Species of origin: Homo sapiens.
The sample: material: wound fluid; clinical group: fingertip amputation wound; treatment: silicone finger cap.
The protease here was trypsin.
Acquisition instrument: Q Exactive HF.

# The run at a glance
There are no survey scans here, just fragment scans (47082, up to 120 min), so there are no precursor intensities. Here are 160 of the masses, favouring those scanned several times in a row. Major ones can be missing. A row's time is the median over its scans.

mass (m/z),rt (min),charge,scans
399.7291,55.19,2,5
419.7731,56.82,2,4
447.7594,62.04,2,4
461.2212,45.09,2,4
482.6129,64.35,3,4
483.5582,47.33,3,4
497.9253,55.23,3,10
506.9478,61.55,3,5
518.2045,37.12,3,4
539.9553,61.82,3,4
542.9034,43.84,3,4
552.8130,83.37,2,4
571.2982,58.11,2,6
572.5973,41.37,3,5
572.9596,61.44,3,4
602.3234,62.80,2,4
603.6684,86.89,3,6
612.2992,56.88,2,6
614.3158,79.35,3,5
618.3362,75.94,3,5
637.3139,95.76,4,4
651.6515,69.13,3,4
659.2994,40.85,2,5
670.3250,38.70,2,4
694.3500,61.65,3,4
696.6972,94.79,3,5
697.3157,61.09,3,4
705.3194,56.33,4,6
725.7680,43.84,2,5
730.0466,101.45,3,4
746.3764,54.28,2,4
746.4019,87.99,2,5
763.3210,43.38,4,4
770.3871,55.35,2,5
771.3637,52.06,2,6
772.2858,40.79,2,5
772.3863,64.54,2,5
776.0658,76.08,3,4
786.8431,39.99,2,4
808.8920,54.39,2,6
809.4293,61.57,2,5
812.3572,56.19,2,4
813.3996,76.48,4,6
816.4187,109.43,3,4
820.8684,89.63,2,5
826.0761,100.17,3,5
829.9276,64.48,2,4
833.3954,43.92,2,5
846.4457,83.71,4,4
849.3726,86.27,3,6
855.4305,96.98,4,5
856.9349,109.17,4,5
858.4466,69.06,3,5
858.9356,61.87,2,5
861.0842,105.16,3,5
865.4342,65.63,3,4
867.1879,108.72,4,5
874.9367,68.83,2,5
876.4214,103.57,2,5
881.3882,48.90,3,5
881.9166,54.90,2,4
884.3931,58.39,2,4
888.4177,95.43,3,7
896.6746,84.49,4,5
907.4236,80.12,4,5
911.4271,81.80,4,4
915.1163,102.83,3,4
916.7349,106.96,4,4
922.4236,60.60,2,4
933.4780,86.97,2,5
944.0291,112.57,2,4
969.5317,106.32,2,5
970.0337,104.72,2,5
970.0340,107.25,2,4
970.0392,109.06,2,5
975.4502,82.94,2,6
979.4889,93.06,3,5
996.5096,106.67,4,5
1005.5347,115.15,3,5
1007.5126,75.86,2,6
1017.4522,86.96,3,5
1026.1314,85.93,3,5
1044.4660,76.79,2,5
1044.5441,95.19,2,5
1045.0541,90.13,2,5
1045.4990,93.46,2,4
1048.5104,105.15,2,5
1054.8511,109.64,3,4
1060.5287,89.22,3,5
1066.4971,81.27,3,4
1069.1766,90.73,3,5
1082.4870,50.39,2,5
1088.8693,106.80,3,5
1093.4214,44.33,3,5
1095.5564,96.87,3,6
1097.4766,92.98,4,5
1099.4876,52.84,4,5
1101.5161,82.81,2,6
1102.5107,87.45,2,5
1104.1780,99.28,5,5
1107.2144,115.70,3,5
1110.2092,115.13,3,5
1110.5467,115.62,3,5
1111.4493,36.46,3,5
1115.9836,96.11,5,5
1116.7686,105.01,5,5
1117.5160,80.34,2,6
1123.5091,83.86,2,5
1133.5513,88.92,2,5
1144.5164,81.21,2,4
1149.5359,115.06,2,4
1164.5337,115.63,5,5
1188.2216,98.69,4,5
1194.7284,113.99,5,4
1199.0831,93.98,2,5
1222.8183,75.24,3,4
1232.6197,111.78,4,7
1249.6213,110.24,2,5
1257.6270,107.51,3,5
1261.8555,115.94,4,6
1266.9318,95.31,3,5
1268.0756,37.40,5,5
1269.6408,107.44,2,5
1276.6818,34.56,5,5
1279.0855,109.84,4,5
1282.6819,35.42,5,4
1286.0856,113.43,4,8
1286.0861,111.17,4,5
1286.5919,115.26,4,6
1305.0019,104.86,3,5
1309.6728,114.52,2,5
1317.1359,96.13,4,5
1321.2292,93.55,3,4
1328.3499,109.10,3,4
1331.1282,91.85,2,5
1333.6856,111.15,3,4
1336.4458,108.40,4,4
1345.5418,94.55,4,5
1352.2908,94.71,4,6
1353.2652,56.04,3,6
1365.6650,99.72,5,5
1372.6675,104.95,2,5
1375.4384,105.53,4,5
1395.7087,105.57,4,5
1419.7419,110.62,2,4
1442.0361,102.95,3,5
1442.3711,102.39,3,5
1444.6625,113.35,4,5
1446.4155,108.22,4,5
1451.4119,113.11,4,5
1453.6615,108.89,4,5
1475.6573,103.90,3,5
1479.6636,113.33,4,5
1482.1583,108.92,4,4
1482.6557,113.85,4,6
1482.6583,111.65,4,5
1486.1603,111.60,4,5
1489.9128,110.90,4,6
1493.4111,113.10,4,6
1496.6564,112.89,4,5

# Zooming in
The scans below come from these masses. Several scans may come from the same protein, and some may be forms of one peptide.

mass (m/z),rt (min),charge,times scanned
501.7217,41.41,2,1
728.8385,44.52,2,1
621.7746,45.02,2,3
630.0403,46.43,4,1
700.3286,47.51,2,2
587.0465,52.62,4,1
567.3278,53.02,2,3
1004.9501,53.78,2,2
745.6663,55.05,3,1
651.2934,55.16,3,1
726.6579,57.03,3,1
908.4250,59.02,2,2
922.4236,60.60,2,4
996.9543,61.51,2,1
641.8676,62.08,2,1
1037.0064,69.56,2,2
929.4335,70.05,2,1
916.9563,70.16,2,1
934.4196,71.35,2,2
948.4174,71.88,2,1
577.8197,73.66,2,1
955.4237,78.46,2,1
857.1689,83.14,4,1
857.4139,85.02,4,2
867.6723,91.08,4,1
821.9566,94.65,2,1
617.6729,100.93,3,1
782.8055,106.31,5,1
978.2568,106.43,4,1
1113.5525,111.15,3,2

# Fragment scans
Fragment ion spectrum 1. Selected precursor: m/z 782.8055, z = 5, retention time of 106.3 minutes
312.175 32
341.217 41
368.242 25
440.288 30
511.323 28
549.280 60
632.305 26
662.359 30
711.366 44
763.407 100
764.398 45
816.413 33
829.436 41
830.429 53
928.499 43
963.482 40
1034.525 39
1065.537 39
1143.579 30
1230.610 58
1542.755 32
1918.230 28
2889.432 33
Shortlist: {"NLLVALKDFHSEYIVSASNFTSQLSSQVEQFLHR with an M+2 precursor": 0.65, "NLLVALKDFHSEYIVSASN[+0.9840]FTSQLSSQVEQFLHR with an M+1 precursor": 0.20}
Source protein: Apolipoprotein B-100 (APOB, P04114)
Peak annotations for the leading candidate: {"1230.610": "y(10)", "830.429": "y(14)++", "928.499": "y(7)", "829.436": "y(6)", "341.217": "b(3)", "312.175": "y(2)", "440.288": "b(4)", "1143.579": "y(9)", "511.323": "b(5)", "368.242": "b(7)-NH3++"}

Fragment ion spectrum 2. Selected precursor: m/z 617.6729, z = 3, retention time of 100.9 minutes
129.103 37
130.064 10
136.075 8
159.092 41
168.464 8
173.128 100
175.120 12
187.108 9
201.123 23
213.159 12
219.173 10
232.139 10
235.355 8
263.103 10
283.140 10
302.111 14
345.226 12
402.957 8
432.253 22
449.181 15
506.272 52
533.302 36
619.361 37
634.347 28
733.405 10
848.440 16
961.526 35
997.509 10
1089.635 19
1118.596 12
Shortlist: {"SLWDFLKLDVTTSIGR": 0.99}
Source protein: Apolipoprotein B-100 (APOB, P04114)
Peak annotations: {"173.128": "a(2)", "159.092": "immonium W", "533.302": "y(5)", "961.526": "y(9)", "634.347": "y(6)", "201.123": "b(2)", "432.253": "y(4)", "1089.635": "y(10)", "848.440": "y(8)", "449.181": "internal WDF", "302.111": "internal WD", "175.120": "y(1)", "345.226": "y(3)", "1118.596": "b(9)", "263.103": "internal DF", "232.139": "y(2)"}

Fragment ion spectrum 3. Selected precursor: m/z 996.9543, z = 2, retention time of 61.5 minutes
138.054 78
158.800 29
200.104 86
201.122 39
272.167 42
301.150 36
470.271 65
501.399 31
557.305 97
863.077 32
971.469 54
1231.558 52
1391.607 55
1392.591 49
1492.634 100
Shortlist: no reliable match

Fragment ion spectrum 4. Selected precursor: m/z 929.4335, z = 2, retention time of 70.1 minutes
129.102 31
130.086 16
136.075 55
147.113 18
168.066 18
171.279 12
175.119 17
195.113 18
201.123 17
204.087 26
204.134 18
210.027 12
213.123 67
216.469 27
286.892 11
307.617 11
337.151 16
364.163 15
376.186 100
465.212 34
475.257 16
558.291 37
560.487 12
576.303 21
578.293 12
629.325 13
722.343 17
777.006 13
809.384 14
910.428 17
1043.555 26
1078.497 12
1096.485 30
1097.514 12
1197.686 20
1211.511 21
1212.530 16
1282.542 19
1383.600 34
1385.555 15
Shortlist: {"[+42.0106]-LGYVTADGETSGSITC[+57.0215]GK": 0.85, "anything else": 0.15}
Source protein: Complement factor H (CFH, P08603)
Peak annotations: {"376.186": "b(3)", "213.123": "b(2)", "136.075": "immonium Y", "558.291": "b(5)-H2O", "465.212": "y(4)", "1383.600": "y(14)", "129.102": "y(1)-H2O", "1096.485": "y(11)", "576.303": "b(5)", "1211.511": "y(12)", "1282.542": "y(13)", "195.113": "b(2)-H2O", "147.113": "y(1)", "204.134": "y(2)", "201.123": "internal VT", "910.428": "y(9)", "722.343": "y(7)", "130.086": "y(1)-NH3", "475.257": "b(4)", "364.163": "y(3)", "809.384": "y(8)", "629.325": "b(6)-H2O", "1078.497": "y(11)-H2O", "578.293": "y(5)"}

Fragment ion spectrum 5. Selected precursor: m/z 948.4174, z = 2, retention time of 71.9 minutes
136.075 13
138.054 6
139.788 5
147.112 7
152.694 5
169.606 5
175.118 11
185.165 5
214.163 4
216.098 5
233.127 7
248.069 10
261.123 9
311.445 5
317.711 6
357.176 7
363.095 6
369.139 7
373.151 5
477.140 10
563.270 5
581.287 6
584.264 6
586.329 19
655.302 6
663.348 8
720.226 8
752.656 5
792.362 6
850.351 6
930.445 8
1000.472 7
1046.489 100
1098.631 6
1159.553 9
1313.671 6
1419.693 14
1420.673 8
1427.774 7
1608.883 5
Shortlist: {"SC[+57.0215]DNPYIPNGDYS[+27.9949]PLR": 0.35, "anything else": 0.65}
Source protein: Complement factor H (CFH, P08603), if the peptide is right
Peak annotations: {"1046.489": "y(9)", "1419.693": "y(12)", "136.075": "immonium Y", "175.118": "y(1)", "248.069": "b(2)", "477.140": "b(4)", "1159.553": "y(10)", "261.123": "internal PY", "663.348": "y(5)", "720.226": "b(6)-NH3", "233.127": "internal PY-CO", "363.095": "b(3)", "850.351": "b(7)"}

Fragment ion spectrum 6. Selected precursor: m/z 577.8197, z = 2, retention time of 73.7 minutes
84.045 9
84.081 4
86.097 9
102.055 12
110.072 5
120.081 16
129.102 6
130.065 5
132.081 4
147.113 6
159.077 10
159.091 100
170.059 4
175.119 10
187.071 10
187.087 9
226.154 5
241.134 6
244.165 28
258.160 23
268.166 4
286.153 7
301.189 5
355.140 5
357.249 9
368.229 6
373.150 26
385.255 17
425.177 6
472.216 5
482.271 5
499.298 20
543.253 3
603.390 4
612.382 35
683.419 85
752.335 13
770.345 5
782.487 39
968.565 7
Shortlist: {"GEWVALNPLR": 0.99}
Source protein: Complement factor H (CFH, P08603)
Peak annotations: {"159.091": "immonium W", "683.419": "y(6)", "782.487": "y(7)", "612.382": "y(5)", "373.150": "b(3)", "258.160": "internal WV-CO", "499.298": "y(4)", "385.255": "y(3)", "102.055": "immonium E", "175.119": "y(1)", "159.077": "a(2)", "187.071": "b(2)", "86.097": "immonium L/I", "84.045": "immonium E-H2O", "286.153": "internal WV", "968.565": "y(8)", "368.229": "y(3)-NH3", "472.216": "b(4)", "482.271": "y(4)-NH3", "355.140": "b(3)-H2O", "543.253": "b(5)"}

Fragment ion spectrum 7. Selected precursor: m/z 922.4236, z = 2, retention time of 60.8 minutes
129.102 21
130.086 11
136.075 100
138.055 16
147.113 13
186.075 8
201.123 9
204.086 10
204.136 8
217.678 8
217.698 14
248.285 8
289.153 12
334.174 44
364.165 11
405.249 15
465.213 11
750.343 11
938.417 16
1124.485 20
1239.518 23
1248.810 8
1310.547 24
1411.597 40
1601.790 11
Against scan 4, the neutral mass is about 14.02 Da lighter. The peaks in common include scan 4's y(1), y(2), y(3) and y(4).
Shortlist: {"LGYVTADGETSGS[+27.9949]ITC[+57.0215]GK": 0.75, "anything else": 0.25}
Source protein: Complement factor H (CFH, P08603), if the peptide is right
Peak annotations: {"136.075": "immonium Y", "334.174": "b(3)", "1411.597": "y(14)", "1310.547": "y(13)", "1239.518": "y(12)", "129.102": "y(1)-H2O", "1124.485": "y(11)", "938.417": "y(9)", "147.113": "y(1)", "750.343": "y(7)", "364.165": "y(3)", "130.086": "y(1)-NH3", "465.213": "y(4)", "201.123": "internal VT", "204.136": "y(2)"}

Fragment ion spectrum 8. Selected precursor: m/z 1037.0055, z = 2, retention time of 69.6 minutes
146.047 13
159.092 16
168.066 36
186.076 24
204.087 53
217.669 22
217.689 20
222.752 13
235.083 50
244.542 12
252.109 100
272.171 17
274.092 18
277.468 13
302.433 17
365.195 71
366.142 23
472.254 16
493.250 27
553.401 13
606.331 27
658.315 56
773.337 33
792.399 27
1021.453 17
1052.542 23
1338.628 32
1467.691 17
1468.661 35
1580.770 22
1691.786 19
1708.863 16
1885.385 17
Shortlist: {"NHLQLEGLFFTN[+0.9840]GEHTSK": 0.99}
Source protein: Apolipoprotein B-100 (APOB, P04114)
Peak annotations: {"252.109": "b(2)", "365.195": "b(3)", "658.315": "y(6)", "235.083": "b(2)-NH3", "773.337": "y(7)", "1338.628": "y(12)", "792.399": "b(7)", "606.331": "b(5)", "493.250": "b(4)", "1052.542": "b(9)", "1580.770": "y(14)", "1691.786": "y(15)-NH3", "1467.691": "y(13)", "1021.453": "y(9)", "472.254": "y(4)"}

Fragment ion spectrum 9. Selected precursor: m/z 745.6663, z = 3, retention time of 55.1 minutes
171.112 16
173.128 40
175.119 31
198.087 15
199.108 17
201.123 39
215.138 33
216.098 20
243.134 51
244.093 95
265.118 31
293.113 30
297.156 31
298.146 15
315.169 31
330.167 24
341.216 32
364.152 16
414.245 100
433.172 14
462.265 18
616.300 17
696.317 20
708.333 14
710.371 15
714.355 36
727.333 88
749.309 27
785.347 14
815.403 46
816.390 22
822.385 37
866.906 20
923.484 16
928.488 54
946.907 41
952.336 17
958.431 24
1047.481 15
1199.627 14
Shortlist: {"GDAVC[+57.0215]TESGWRPLPSC[+57.0215]EE[+57.0215]K": 0.15, "GDAVC[+57.0215]TE[+57.0215]SGWRPLPSC[+57.0215]EEK": 0.10, "anything else": 0.75}
Source protein: Complement factor H (CFH, P08603), if the peptide is right
Peak annotations for the leading candidate: {"244.093": "b(3)", "946.907": "y(15)++", "315.169": "y(2)-H2O", "816.390": "y(13)++", "866.906": "y(14)++", "216.098": "a(3)", "708.333": "y(11)++"}

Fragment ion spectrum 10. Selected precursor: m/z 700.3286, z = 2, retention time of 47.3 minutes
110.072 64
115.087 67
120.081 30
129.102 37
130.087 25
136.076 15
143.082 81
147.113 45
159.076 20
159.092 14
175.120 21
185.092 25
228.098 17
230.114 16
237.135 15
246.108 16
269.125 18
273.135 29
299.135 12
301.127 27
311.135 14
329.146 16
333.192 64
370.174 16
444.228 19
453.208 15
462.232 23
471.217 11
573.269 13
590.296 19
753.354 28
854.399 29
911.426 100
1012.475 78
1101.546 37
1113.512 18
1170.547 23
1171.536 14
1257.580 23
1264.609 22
Shortlist: {"AASGTTGTYQEWK": 0.99}
Source protein: Apolipoprotein B-100 (APOB, P04114)
Peak annotations: {"911.426": "y(7)", "143.082": "b(2)", "1012.475": "y(8)", "115.087": "a(2)", "333.192": "y(2)", "147.113": "y(1)", "129.102": "y(1)-H2O", "854.399": "y(6)", "753.354": "y(5)", "130.087": "y(1)-NH3", "1170.547": "y(10)", "462.232": "y(3)", "1257.580": "y(11)", "159.076": "internal AS", "444.228": "y(3)-H2O", "590.296": "y(4)", "269.125": "b(4)-H2O", "1113.512": "y(9)", "228.098": "internal SGT-H2O", "246.108": "internal SGT", "230.114": "b(3)", "370.174": "b(5)-H2O", "136.076": "immonium Y", "159.092": "immonium W", "573.269": "y(4)-NH3", "471.217": "b(6)-H2O"}

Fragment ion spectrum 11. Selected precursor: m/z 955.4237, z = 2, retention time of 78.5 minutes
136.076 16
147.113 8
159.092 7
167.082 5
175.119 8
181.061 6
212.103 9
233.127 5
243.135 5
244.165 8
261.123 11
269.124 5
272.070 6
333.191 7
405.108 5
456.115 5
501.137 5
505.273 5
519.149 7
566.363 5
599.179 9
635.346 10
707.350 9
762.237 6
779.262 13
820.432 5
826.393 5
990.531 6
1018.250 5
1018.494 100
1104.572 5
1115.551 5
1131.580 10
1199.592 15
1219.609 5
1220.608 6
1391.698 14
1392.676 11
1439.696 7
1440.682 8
Shortlist: {"[+42.0106]-SC[+57.0215]DNPYIPNGDYSPLR": 0.40, "anything else": 0.60}
Source protein: Complement factor H (CFH, P08603), if the peptide is right
Peak annotations: {"1018.494": "y(9)", "136.076": "immonium Y", "1391.698": "y(12)", "779.262": "b(6)", "261.123": "internal PY", "635.346": "y(5)", "1131.580": "y(10)", "599.179": "b(5)-NH3", "212.103": "internal NP", "175.119": "y(1)", "519.149": "b(4)", "762.237": "b(6)-NH3", "272.070": "b(2)-H2O", "269.124": "internal PNG", "501.137": "b(4)-H2O", "405.108": "b(3)", "233.127": "internal PY-CO"}

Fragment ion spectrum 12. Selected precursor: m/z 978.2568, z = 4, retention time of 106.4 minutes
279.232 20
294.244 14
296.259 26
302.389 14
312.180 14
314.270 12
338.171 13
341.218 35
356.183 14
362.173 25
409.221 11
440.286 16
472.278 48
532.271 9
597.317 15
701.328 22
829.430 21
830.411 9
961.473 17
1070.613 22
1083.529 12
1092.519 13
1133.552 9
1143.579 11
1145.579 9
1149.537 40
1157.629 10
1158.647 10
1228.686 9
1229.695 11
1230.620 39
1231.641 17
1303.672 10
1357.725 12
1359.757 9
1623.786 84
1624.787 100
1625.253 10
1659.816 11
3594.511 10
Shortlist: {"NLLVALKDFHSEYIVSASNFTSQLSSQVEQFLHR with an M+2 precursor": 0.55, "NLLVALKDFHSEYIVSASN[+0.9840]FTSQLSSQVEQFLHR with an M+1 precursor": 0.05, "anything else": 0.40}
Source protein: Apolipoprotein B-100 (APOB, P04114), if the peptide is right
Peak annotations for the leading candidate: {"1230.620": "y(10)", "341.218": "b(3)", "829.430": "y(6)", "440.286": "b(4)", "312.180": "y(2)", "1083.529": "y(19)++", "1143.579": "y(9)"}

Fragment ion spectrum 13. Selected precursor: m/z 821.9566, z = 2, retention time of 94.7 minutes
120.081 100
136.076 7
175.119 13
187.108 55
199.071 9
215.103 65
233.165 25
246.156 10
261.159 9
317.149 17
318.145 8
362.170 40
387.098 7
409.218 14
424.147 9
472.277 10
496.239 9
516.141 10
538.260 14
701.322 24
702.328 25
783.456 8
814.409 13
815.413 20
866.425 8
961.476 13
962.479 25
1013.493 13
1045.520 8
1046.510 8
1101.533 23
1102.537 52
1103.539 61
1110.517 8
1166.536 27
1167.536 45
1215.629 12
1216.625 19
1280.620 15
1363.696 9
Shortlist: not identified

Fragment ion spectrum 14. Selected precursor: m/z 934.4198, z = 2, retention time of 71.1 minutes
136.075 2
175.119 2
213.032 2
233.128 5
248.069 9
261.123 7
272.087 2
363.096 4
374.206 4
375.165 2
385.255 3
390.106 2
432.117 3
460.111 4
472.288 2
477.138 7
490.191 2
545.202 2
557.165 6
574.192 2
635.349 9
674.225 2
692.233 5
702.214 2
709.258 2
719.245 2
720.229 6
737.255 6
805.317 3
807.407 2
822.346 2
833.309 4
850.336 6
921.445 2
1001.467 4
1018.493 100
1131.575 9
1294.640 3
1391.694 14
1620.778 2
Shortlist: {"SC[+57.0215]DNPYIPNGDYSPLR": 0.99}
Source protein: Complement factor H (CFH, P08603)
Peak annotations: {"1018.493": "y(9)", "1391.694": "y(12)", "635.349": "y(5)", "1131.575": "y(10)", "248.069": "b(2)", "261.123": "internal PY", "477.138": "b(4)", "720.229": "b(6)-NH3", "850.336": "b(7)", "557.165": "b(5)-NH3", "737.255": "b(6)", "233.128": "internal PY-CO", "833.309": "b(7)-NH3", "363.096": "b(3)", "460.111": "b(4)-NH3", "1001.467": "y(9)-NH3", "374.206": "internal PYI", "1294.640": "y(11)", "385.255": "y(3)", "574.192": "b(5)", "136.075": "immonium Y", "390.106": "internal C[+57.0215]DN", "822.346": "a(7)", "807.407": "y(7)", "719.245": "b(6)-H2O", "490.191": "internal DNPY", "709.258": "a(6)", "472.288": "y(4)", "1620.778": "y(14)", "375.165": "internal NPY", "921.445": "y(8)", "175.119": "y(1)"}

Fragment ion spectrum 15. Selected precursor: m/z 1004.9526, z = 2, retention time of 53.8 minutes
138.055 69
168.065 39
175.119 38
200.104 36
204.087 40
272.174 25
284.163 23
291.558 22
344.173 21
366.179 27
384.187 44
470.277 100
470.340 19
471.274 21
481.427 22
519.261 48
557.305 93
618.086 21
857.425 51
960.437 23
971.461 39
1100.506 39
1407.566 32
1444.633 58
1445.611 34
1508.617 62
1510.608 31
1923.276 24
Shortlist: unidentified

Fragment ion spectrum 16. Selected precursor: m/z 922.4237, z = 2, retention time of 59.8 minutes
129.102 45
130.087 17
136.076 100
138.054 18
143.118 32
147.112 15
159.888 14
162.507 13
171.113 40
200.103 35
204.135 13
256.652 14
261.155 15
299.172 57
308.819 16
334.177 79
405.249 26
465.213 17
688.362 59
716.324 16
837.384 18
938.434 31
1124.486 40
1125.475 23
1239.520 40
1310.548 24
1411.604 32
Shortlist: {"LGYVTADGETS[+27.9949]GSITC[+57.0215]GK": 0.40, "LGYVTADGETSGS[+27.9949]ITC[+57.0215]GK": 0.40, "anything else": 0.20}
Source protein: Complement factor H (CFH, P08603)
Peak annotations for the leading candidate: {"136.076": "immonium Y", "334.177": "b(3)", "129.102": "y(1)-H2O", "1239.520": "y(12)", "1124.486": "y(11)", "171.113": "b(2)", "143.118": "a(2)", "1411.604": "y(14)", "938.434": "y(9)", "1310.548": "y(13)", "837.384": "y(8)", "465.213": "y(4)", "130.087": "y(1)-NH3", "147.112": "y(1)", "204.135": "y(2)"}

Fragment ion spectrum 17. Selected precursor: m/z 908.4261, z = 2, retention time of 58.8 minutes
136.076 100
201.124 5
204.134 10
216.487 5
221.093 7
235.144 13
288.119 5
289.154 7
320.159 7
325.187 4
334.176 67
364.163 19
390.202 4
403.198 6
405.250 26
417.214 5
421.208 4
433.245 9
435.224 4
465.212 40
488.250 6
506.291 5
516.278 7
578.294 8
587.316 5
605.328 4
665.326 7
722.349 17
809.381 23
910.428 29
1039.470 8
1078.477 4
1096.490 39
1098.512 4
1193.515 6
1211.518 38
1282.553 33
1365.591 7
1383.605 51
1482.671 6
Against scan 4, this peptide measures about 42.01 Da lighter. The peaks in common include that scan's y(5), y(7), y(8), y(9), y(11), y(12), y(13) and y(14). Shifted by that mass: that scan's b(3) to 334.176, b(4) to 433.245.
Shortlist: {"LGYVTADGETSGSITC[+57.0215]GK": 0.99}
Source protein: Complement factor H (CFH, P08603)
Peak annotations: {"136.076": "immonium Y", "334.176": "b(3)", "1383.605": "y(14)", "465.212": "y(4)", "1096.490": "y(11)", "1211.518": "y(12)", "1282.553": "y(13)", "910.428": "y(9)", "405.250": "a(4)", "809.381": "y(8)", "364.163": "y(3)", "722.349": "y(7)", "204.134": "y(2)", "433.245": "b(4)", "578.294": "y(5)", "1039.470": "y(10)", "665.326": "y(6)", "320.159": "internal GYV", "516.278": "b(5)-H2O", "221.093": "internal GY", "1365.591": "y(14)-H2O", "1193.515": "y(12)-H2O", "1482.671": "y(15)", "288.119": "internal TAD", "587.316": "b(6)-H2O", "201.124": "internal VT", "421.208": "internal GYVT", "435.224": "internal YVTA", "1078.477": "y(11)-H2O", "605.328": "b(6)"}

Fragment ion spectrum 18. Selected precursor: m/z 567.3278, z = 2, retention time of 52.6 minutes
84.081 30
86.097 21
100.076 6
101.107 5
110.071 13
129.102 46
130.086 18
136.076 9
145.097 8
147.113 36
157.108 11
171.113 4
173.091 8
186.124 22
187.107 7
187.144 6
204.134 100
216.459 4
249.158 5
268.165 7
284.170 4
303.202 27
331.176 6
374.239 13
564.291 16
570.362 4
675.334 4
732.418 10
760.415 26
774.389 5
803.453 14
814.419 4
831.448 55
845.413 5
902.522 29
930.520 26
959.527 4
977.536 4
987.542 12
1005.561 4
Shortlist: {"RPYFPVAVGK": 0.99}
Source protein: Complement factor H (CFH, P08603) (or a close relative)
Peak annotations: {"204.134": "y(2)", "831.448": "b(7)", "129.102": "y(1)-H2O", "147.113": "y(1)", "84.081": "immonium K-NH3", "902.522": "a(8)", "303.202": "y(3)", "930.520": "b(8)", "760.415": "b(6)", "186.124": "y(2)-H2O", "130.086": "y(1)-NH3", "564.291": "b(4)", "803.453": "a(7)", "374.239": "y(4)", "987.542": "b(9)", "732.418": "a(6)", "136.076": "immonium Y", "268.165": "internal PVA", "187.107": "y(2)-NH3", "331.176": "b(5)++", "101.107": "immonium K", "977.536": "y(9)", "171.113": "internal VA", "570.362": "y(6)", "814.419": "b(7)-NH3"}

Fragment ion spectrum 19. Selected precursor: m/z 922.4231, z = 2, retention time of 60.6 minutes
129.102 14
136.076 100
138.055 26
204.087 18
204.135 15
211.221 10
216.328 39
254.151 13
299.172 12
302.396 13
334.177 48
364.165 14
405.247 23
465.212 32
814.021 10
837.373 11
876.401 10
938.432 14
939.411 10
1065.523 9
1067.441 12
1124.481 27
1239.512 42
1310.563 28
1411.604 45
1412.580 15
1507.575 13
Shortlist: {"LGYVTADGETS[+27.9949]GSITC[+57.0215]GK": 0.40, "LGYVTADGETSGS[+27.9949]ITC[+57.0215]GK": 0.40, "LGYVTADGET[+27.9949]SGSITC[+57.0215]GK": 0.05, "anything else": 0.15}
Source protein: Complement factor H (CFH, P08603)
Peak annotations for the leading candidate: {"136.076": "immonium Y", "334.177": "b(3)", "1411.604": "y(14)", "1239.512": "y(12)", "465.212": "y(4)", "1310.563": "y(13)", "1124.481": "y(11)", "204.135": "y(2)", "938.432": "y(9)", "364.165": "y(3)", "129.102": "y(1)-H2O", "837.373": "y(8)"}

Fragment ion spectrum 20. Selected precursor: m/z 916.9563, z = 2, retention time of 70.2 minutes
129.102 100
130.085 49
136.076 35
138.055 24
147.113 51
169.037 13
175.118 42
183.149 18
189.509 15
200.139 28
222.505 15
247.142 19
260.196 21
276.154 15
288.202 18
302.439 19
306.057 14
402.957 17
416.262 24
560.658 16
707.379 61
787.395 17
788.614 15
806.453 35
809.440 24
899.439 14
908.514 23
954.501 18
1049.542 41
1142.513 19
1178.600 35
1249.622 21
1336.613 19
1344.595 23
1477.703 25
Shortlist: unidentified

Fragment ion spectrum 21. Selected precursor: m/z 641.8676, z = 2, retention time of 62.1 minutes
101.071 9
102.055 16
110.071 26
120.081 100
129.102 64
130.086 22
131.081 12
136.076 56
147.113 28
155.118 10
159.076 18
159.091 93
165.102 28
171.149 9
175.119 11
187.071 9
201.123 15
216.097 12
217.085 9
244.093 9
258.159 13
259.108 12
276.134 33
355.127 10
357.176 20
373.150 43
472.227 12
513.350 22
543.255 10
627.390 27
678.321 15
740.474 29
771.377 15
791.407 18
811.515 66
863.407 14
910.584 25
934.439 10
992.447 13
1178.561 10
Relative to scan 6, this peptide measures about 128.10 Da heavier. Shared peaks include that scan's b(2), b(3) and b(5). Moved by the same mass: that scan's y(3) to 513.350 (y(4) here), y(4) to 627.390 (y(5) here), y(5) to 740.474 (y(6) here), y(6) to 811.515 (y(7) here), y(7) to 910.584 (y(8) here).
Shortlist: {"GEWVALNPLRK": 0.99}
Source protein: Complement factor H (CFH, P08603)
Peak annotations: {"159.091": "immonium W", "811.515": "y(7)", "129.102": "y(1)-H2O", "373.150": "b(3)", "740.474": "y(6)", "147.113": "y(1)", "627.390": "y(5)", "910.584": "y(8)", "513.350": "y(4)", "130.086": "y(1)-NH3", "159.076": "a(2)", "102.055": "immonium E", "543.255": "b(5)", "187.071": "b(2)"}

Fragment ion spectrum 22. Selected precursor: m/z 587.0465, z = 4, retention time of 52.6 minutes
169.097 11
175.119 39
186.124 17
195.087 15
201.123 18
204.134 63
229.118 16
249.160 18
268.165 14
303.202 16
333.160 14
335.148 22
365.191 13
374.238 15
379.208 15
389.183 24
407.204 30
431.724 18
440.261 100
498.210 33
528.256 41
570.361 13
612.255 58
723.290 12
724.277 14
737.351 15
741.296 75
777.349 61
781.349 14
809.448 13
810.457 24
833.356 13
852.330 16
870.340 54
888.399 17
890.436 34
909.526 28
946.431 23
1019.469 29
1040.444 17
Compared with scan 18, the neutral mass is about 1211.52 Da heavier. Shared peaks include that scan's y(2), y(3), y(4) and y(6).
Shortlist: {"HGGLYHEN[+0.9840]M[+15.9949]RRPYFPVAVGK": 0.90}
Source protein: Complement factor H (CFH, P08603)
Peak annotations: {"204.134": "y(2)", "528.256": "b(5)", "186.124": "y(2)-H2O", "888.399": "b(14)++", "303.202": "y(3)", "374.238": "y(4)", "195.087": "b(2)", "333.160": "b(6)++", "365.191": "b(4)", "570.361": "y(6)"}

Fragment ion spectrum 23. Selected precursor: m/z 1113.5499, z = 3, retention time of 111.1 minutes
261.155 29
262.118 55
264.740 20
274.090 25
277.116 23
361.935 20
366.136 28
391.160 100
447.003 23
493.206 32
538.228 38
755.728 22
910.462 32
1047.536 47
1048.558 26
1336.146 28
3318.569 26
Shortlist: {"FNEFIQNELQEASQELQQIHQYIM[+15.9949]ALR with an M+2 precursor": 0.50, "anything else": 0.50}
Source protein: Apolipoprotein B-100 (APOB, P04114), if the peptide is right
Peak annotations: {"391.160": "b(3)", "262.118": "b(2)", "1047.536": "y(8)", "538.228": "b(4)", "277.116": "internal EF"}

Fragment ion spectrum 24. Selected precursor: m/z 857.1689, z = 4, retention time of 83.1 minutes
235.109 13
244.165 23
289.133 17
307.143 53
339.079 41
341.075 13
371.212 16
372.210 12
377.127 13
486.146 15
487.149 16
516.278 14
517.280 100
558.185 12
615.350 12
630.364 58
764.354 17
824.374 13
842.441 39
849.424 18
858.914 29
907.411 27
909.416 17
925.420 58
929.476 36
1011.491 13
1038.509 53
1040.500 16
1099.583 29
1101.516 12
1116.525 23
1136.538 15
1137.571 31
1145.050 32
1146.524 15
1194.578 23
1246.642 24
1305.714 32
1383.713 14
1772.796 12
Shortlist: {"FSC[+57.0215]KPGFTIVGPNSVQC[+57.0215]YHFGLSPDLPIC[+57.0215]K": 0.90}
Source protein: Complement factor H (CFH, P08603)
Peak annotations: {"517.280": "y(4)", "925.420": "b(8)", "630.364": "y(5)", "1038.509": "b(9)", "307.143": "y(2)", "842.441": "y(7)", "929.476": "y(8)", "1145.050": "y(20)++", "1137.571": "b(10)", "1099.583": "y(10)", "907.411": "b(8)-H2O", "1246.642": "y(11)", "1116.525": "y(19)++", "1194.578": "b(11)", "909.416": "y(15)-NH3++", "289.133": "y(2)-H2O", "1040.500": "b(28)+++", "1136.538": "y(20)-NH3++", "1383.713": "y(12)", "516.278": "internal PGFTI", "824.374": "b(7)", "235.109": "b(2)", "377.127": "b(3)-H2O", "615.350": "internal PGFTIV"}

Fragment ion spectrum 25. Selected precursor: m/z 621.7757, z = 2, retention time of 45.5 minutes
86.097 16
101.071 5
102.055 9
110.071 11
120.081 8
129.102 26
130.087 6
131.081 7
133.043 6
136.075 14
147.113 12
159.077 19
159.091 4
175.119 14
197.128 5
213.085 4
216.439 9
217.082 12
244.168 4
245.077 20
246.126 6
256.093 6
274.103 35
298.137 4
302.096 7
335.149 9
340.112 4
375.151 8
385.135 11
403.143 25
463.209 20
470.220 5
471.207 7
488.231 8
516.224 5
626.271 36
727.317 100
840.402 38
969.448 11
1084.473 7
Shortlist: {"TGDEITYQC[+57.0215]R": 0.99}
Source protein: Complement factor H (CFH, P08603)
Peak annotations: {"727.317": "y(5)", "840.402": "y(6)", "626.271": "y(4)", "274.103": "b(3)", "403.143": "b(4)", "245.077": "internal DE", "463.209": "y(3)", "159.077": "b(2)", "86.097": "immonium L/I", "136.075": "immonium Y", "175.119": "y(1)", "217.082": "internal DE-CO", "969.448": "y(7)", "385.135": "b(4)-H2O", "335.149": "y(2)", "102.055": "immonium E", "488.231": "a(5)", "375.151": "a(4)", "131.081": "a(2)", "1084.473": "y(8)", "302.096": "internal GDE", "256.093": "b(3)-H2O", "133.043": "immonium C(cam)", "101.071": "immonium Q", "516.224": "b(5)"}

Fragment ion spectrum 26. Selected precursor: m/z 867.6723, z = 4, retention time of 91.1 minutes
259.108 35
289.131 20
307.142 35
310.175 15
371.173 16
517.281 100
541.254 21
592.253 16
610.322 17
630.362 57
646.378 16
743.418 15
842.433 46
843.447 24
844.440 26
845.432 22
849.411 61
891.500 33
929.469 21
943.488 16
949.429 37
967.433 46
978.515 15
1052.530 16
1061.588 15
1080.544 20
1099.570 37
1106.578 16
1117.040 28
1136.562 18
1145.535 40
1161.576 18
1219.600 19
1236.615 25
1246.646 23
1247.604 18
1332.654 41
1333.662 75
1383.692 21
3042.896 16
Shortlist: {"[+42.0106]-FSC[+57.0215]KPGFTIVGPNSVQC[+57.0215]YHFGLSPDLPIC[+57.0215]K": 0.40, "anything else": 0.60}
Source protein: Complement factor H (CFH, P08603), if the peptide is right
Peak annotations: {"517.281": "y(4)", "1333.662": "b(12)", "630.362": "y(5)", "967.433": "b(8)", "842.433": "y(7)", "1099.570": "y(10)", "949.429": "b(8)-H2O", "259.108": "b(2)-H2O", "307.142": "y(2)", "1236.615": "b(11)", "1246.646": "y(11)", "929.469": "y(8)", "1383.692": "y(12)", "289.131": "y(2)-H2O", "1219.600": "b(11)-NH3", "1161.576": "b(10)-H2O", "371.173": "internal PIC[+57.0215]"}

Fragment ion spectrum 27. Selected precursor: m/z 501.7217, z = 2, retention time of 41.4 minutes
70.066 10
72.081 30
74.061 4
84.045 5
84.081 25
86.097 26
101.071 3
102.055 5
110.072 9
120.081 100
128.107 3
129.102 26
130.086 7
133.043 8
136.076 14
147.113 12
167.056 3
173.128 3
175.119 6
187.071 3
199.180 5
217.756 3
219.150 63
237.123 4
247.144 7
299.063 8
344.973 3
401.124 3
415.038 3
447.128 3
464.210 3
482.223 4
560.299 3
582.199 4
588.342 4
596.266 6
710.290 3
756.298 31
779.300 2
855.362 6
Shortlist: {"FVC[+57.0215]NS[+27.9949]GYK": 0.85, "anything else": 0.15}
Source protein: Complement factor H (CFH, P08603)
Peak annotations: {"120.081": "immonium F", "219.150": "a(2)", "756.298": "y(6)", "72.081": "immonium V", "129.102": "y(1)-H2O", "84.081": "immonium K-NH3", "136.076": "immonium Y", "147.113": "y(1)", "133.043": "immonium C(cam)", "247.144": "b(2)", "130.086": "y(1)-NH3", "855.362": "y(7)", "596.266": "y(5)", "482.223": "y(4)", "447.128": "internal C[+57.0215]NS[+27.9949]G", "464.210": "y(4)-H2O"}

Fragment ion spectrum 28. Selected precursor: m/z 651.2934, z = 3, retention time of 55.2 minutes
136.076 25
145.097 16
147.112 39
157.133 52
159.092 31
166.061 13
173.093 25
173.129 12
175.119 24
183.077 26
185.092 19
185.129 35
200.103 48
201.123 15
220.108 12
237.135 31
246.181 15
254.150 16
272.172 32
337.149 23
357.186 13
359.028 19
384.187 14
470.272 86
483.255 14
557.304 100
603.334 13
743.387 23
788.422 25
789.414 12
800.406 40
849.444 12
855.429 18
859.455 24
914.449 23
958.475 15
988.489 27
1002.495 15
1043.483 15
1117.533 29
Shortlist: {"AQTTVTC[+57.0215]M[+15.9949]ENGWSPTPR": 0.99}
Source protein: Complement factor H (CFH, P08603)
Peak annotations: {"557.304": "y(5)", "470.272": "y(4)", "200.103": "b(2)", "800.406": "y(7)", "272.172": "y(2)", "159.092": "immonium W", "183.077": "b(2)-NH3", "175.119": "y(1)", "914.449": "y(8)", "743.387": "y(6)", "185.092": "internal SP", "201.123": "internal TV", "1043.483": "y(9)", "483.255": "b(5)-H2O", "384.187": "b(4)-H2O", "173.129": "internal TV-CO"}

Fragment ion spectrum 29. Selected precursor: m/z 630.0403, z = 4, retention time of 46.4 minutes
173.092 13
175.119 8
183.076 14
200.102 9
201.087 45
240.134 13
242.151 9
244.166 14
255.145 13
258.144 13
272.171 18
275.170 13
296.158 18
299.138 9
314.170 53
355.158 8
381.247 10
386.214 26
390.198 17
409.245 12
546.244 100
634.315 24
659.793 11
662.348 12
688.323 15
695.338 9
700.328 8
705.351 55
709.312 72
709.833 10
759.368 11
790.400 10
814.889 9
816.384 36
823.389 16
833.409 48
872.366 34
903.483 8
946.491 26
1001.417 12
Shortlist: {"EKTKEEYGHSEVVEYYC[+57.0215]NPR": 0.90}
Source protein: Complement factor H (CFH, P08603)
Peak annotations: {"546.244": "y(4)", "709.312": "y(5)", "872.366": "y(6)", "386.214": "y(3)", "272.171": "y(2)", "823.389": "b(14)++", "258.144": "b(2)", "240.134": "b(2)-H2O", "255.145": "y(2)-NH3", "1001.417": "y(7)", "659.793": "b(11)++", "175.119": "y(1)", "700.328": "b(12)-H2O++", "355.158": "y(5)++"}

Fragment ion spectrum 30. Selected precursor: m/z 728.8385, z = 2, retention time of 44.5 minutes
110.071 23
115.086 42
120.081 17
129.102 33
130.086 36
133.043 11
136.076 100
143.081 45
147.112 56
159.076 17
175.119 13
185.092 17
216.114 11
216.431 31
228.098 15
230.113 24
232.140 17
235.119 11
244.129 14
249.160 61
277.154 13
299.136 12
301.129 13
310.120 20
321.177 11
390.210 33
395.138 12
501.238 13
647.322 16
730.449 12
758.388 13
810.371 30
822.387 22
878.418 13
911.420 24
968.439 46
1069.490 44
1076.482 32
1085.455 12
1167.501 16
Shortlist: {"AASGTTGTYQE[+57.0215]WK": 0.45, "anything else": 0.55}
Source protein: Apolipoprotein B-100 (APOB, P04114), if the peptide is right
Peak annotations: {"136.076": "immonium Y", "147.112": "y(1)", "968.439": "y(7)", "143.081": "b(2)", "1069.490": "y(8)", "115.086": "a(2)", "130.086": "y(1)-NH3", "129.102": "y(1)-H2O", "810.371": "b(9)", "230.113": "b(3)", "911.420": "y(6)", "159.076": "internal AS", "647.322": "y(4)", "501.238": "y(3)-H2O"}

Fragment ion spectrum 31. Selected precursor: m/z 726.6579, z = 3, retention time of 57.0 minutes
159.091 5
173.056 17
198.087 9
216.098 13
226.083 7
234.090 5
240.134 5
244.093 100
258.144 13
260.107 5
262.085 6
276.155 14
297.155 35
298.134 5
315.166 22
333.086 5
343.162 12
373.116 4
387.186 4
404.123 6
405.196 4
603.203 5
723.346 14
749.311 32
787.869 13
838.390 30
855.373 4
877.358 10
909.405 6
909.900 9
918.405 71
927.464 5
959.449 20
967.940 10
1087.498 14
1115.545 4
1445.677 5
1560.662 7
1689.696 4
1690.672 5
Shortlist: {"GDAVC[+57.0215]TESGWRPLPSC[+57.0215]EEK": 0.99}
Source protein: Complement factor H (CFH, P08603)
Peak annotations: {"244.093": "b(3)", "918.405": "y(15)++", "749.311": "y(6)", "838.390": "y(14)++", "315.166": "a(4)", "959.449": "y(8)", "173.056": "b(2)", "276.155": "y(2)", "723.346": "y(12)++", "216.098": "a(3)", "787.869": "y(13)++", "258.144": "y(2)-H2O", "343.162": "b(4)", "967.940": "y(16)++", "909.900": "y(15)-NH3++", "226.083": "b(3)-H2O", "909.405": "y(15)-H2O++", "262.085": "internal C[+57.0215]T", "159.091": "immonium W", "234.090": "internal C[+57.0215]T-CO", "603.203": "internal PSC[+57.0215]EE", "1445.677": "y(12)", "260.107": "internal VC[+57.0215]", "405.196": "y(3)", "1115.545": "y(9)", "387.186": "y(3)-H2O"}

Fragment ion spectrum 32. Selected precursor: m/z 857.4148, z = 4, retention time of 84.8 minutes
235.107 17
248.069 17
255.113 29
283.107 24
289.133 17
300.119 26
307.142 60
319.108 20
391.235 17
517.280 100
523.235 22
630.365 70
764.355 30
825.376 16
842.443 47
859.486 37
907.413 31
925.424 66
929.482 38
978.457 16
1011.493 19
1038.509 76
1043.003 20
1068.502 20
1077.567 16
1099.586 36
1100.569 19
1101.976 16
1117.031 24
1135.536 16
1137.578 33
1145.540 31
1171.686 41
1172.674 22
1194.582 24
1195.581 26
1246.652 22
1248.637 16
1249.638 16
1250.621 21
Compared with scan 24, the neutral mass is about 0.98 Da heavier. Recurring here: scan 24's b(11), y(2), y(4), y(5), y(7), y(8), y(10) and y(11). Shifted by that mass, divided by the ion's charge: scan 24's y(19)++ to 1117.031, y(20)++ to 1145.540.
Shortlist: {"FSC[+57.0215]KPGFTIVGPN[+0.9840]SVQC[+57.0215]YHFGLSPDLPIC[+57.0215]K": 0.60, "FSC[+57.0215]KPGFTIVGPNSVQ[+0.9840]C[+57.0215]YHFGLSPDLPIC[+57.0215]K": 0.35}
Source protein: Complement factor H (CFH, P08603)
Peak annotations for the leading candidate: {"517.280": "y(4)", "1038.509": "b(9)", "630.365": "y(5)", "925.424": "b(8)", "307.142": "y(2)", "842.443": "y(7)", "929.482": "y(8)", "1099.586": "y(10)", "1137.578": "b(10)", "1145.540": "y(20)++", "907.413": "b(8)-H2O", "300.119": "internal PN[+0.9840]S", "1195.581": "b(11) isotope", "1194.582": "b(11)", "1117.031": "y(19)++", "523.235": "b(4)", "1246.652": "y(11)", "1068.502": "y(18)++", "1011.493": "y(27)+++", "235.107": "b(2)", "289.133": "y(2)-H2O", "248.069": "internal SC[+57.0215]"}

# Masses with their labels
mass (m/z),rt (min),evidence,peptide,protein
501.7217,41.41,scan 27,FVC[+57.0215]NS[+27.9949]GYK,CFH
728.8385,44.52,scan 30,AASGTTGTYQE[+57.0215]WK (only a guess),"APOB, if the peptide is right"
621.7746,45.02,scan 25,TGDEITYQC[+57.0215]R,CFH
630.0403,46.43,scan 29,EKTKEEYGHSEVVEYYC[+57.0215]NPR,CFH
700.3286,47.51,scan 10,AASGTTGTYQEWK,APOB
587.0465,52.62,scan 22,HGGLYHEN[+0.9840]M[+15.9949]RRPYFPVAVGK,CFH
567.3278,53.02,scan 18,RPYFPVAVGK,CFH (or a close relative)
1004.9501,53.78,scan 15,unlabelled,-
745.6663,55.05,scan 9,GDAVC[+57.0215]TESGWRPLPSC[+57.0215]EE[+57.0215]K (only a guess),"CFH, if the peptide is right"
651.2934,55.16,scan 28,AQTTVTC[+57.0215]M[+15.9949]ENGWSPTPR,CFH
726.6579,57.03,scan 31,GDAVC[+57.0215]TESGWRPLPSC[+57.0215]EEK,CFH
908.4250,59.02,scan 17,LGYVTADGETSGSITC[+57.0215]GK,CFH
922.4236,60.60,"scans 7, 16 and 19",LGYVTADGETSGS[+27.9949]ITC[+57.0215]GK (uncertain),"CFH, if the peptide is right"
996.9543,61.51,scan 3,unlabelled,-
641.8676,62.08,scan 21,GEWVALNPLRK,CFH
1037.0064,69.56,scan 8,NHLQLEGLFFTN[+0.9840]GEHTSK,APOB
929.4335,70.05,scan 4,[+42.0106]-LGYVTADGETSGSITC[+57.0215]GK,CFH
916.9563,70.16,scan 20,unlabelled,-
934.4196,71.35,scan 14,SC[+57.0215]DNPYIPNGDYSPLR,CFH
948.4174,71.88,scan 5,SC[+57.0215]DNPYIPNGDYS[+27.9949]PLR (only a guess),"CFH, if the peptide is right"
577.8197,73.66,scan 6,GEWVALNPLR,CFH
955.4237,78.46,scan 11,[+42.0106]-SC[+57.0215]DNPYIPNGDYSPLR (only a guess),"CFH, if the peptide is right"
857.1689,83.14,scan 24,FSC[+57.0215]KPGFTIVGPNSVQC[+57.0215]YHFGLSPDLPIC[+57.0215]K,CFH
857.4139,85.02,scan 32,FSC[+57.0215]KPGFTIVGPN[+0.9840]SVQC[+57.0215]YHFGLSPDLPIC[+57.0215]K (site uncertain),CFH
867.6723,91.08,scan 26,[+42.0106]-FSC[+57.0215]KPGFTIVGPNSVQC[+57.0215]YHFGLSPDLPIC[+57.0215]K (only a guess),"CFH, if the peptide is right"
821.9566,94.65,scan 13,unlabelled,-
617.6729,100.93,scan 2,SLWDFLKLDVTTSIGR,APOB
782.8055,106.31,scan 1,NLLVALKDFHSEYIVSASNFTSQLSSQVEQFLHR with an M+2 precursor (uncertain),APOB
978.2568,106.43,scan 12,NLLVALKDFHSEYIVSASNFTSQLSSQVEQFLHR with an M+2 precursor (uncertain),"APOB, if the peptide is right"
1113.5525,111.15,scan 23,FNEFIQNELQEASQELQQIHQYIM[+15.9949]ALR with an M+2 precursor (only a guess),"APOB, if the peptide is right"

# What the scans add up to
- Scans 1, 2, 8 and 10: 4 peptides of Apolipoprotein B-100 (APOB, P04114). These scans cover residues 3569-3586, 3683-3698, 4133-4145 and 4413-4446 of its 4563 residues. Scans 12, 23 and 30 may belong here too.
- Scans 4, 6, 14, 16, 17, 18, 19, 21, 22, 24, 25, 27, 28, 29, 31 and 32: 12 peptides of Complement factor H (CFH, P08603). These scans cover residues 69-79, 176-183, 247-281, 286-295, 332-351, 425-441, 479-496, 595-624 and 643-662 of its 1231 residues. 1 of the peptides could also come from a close relative. Scans 5, 7, 9, 11 and 26 may belong here too.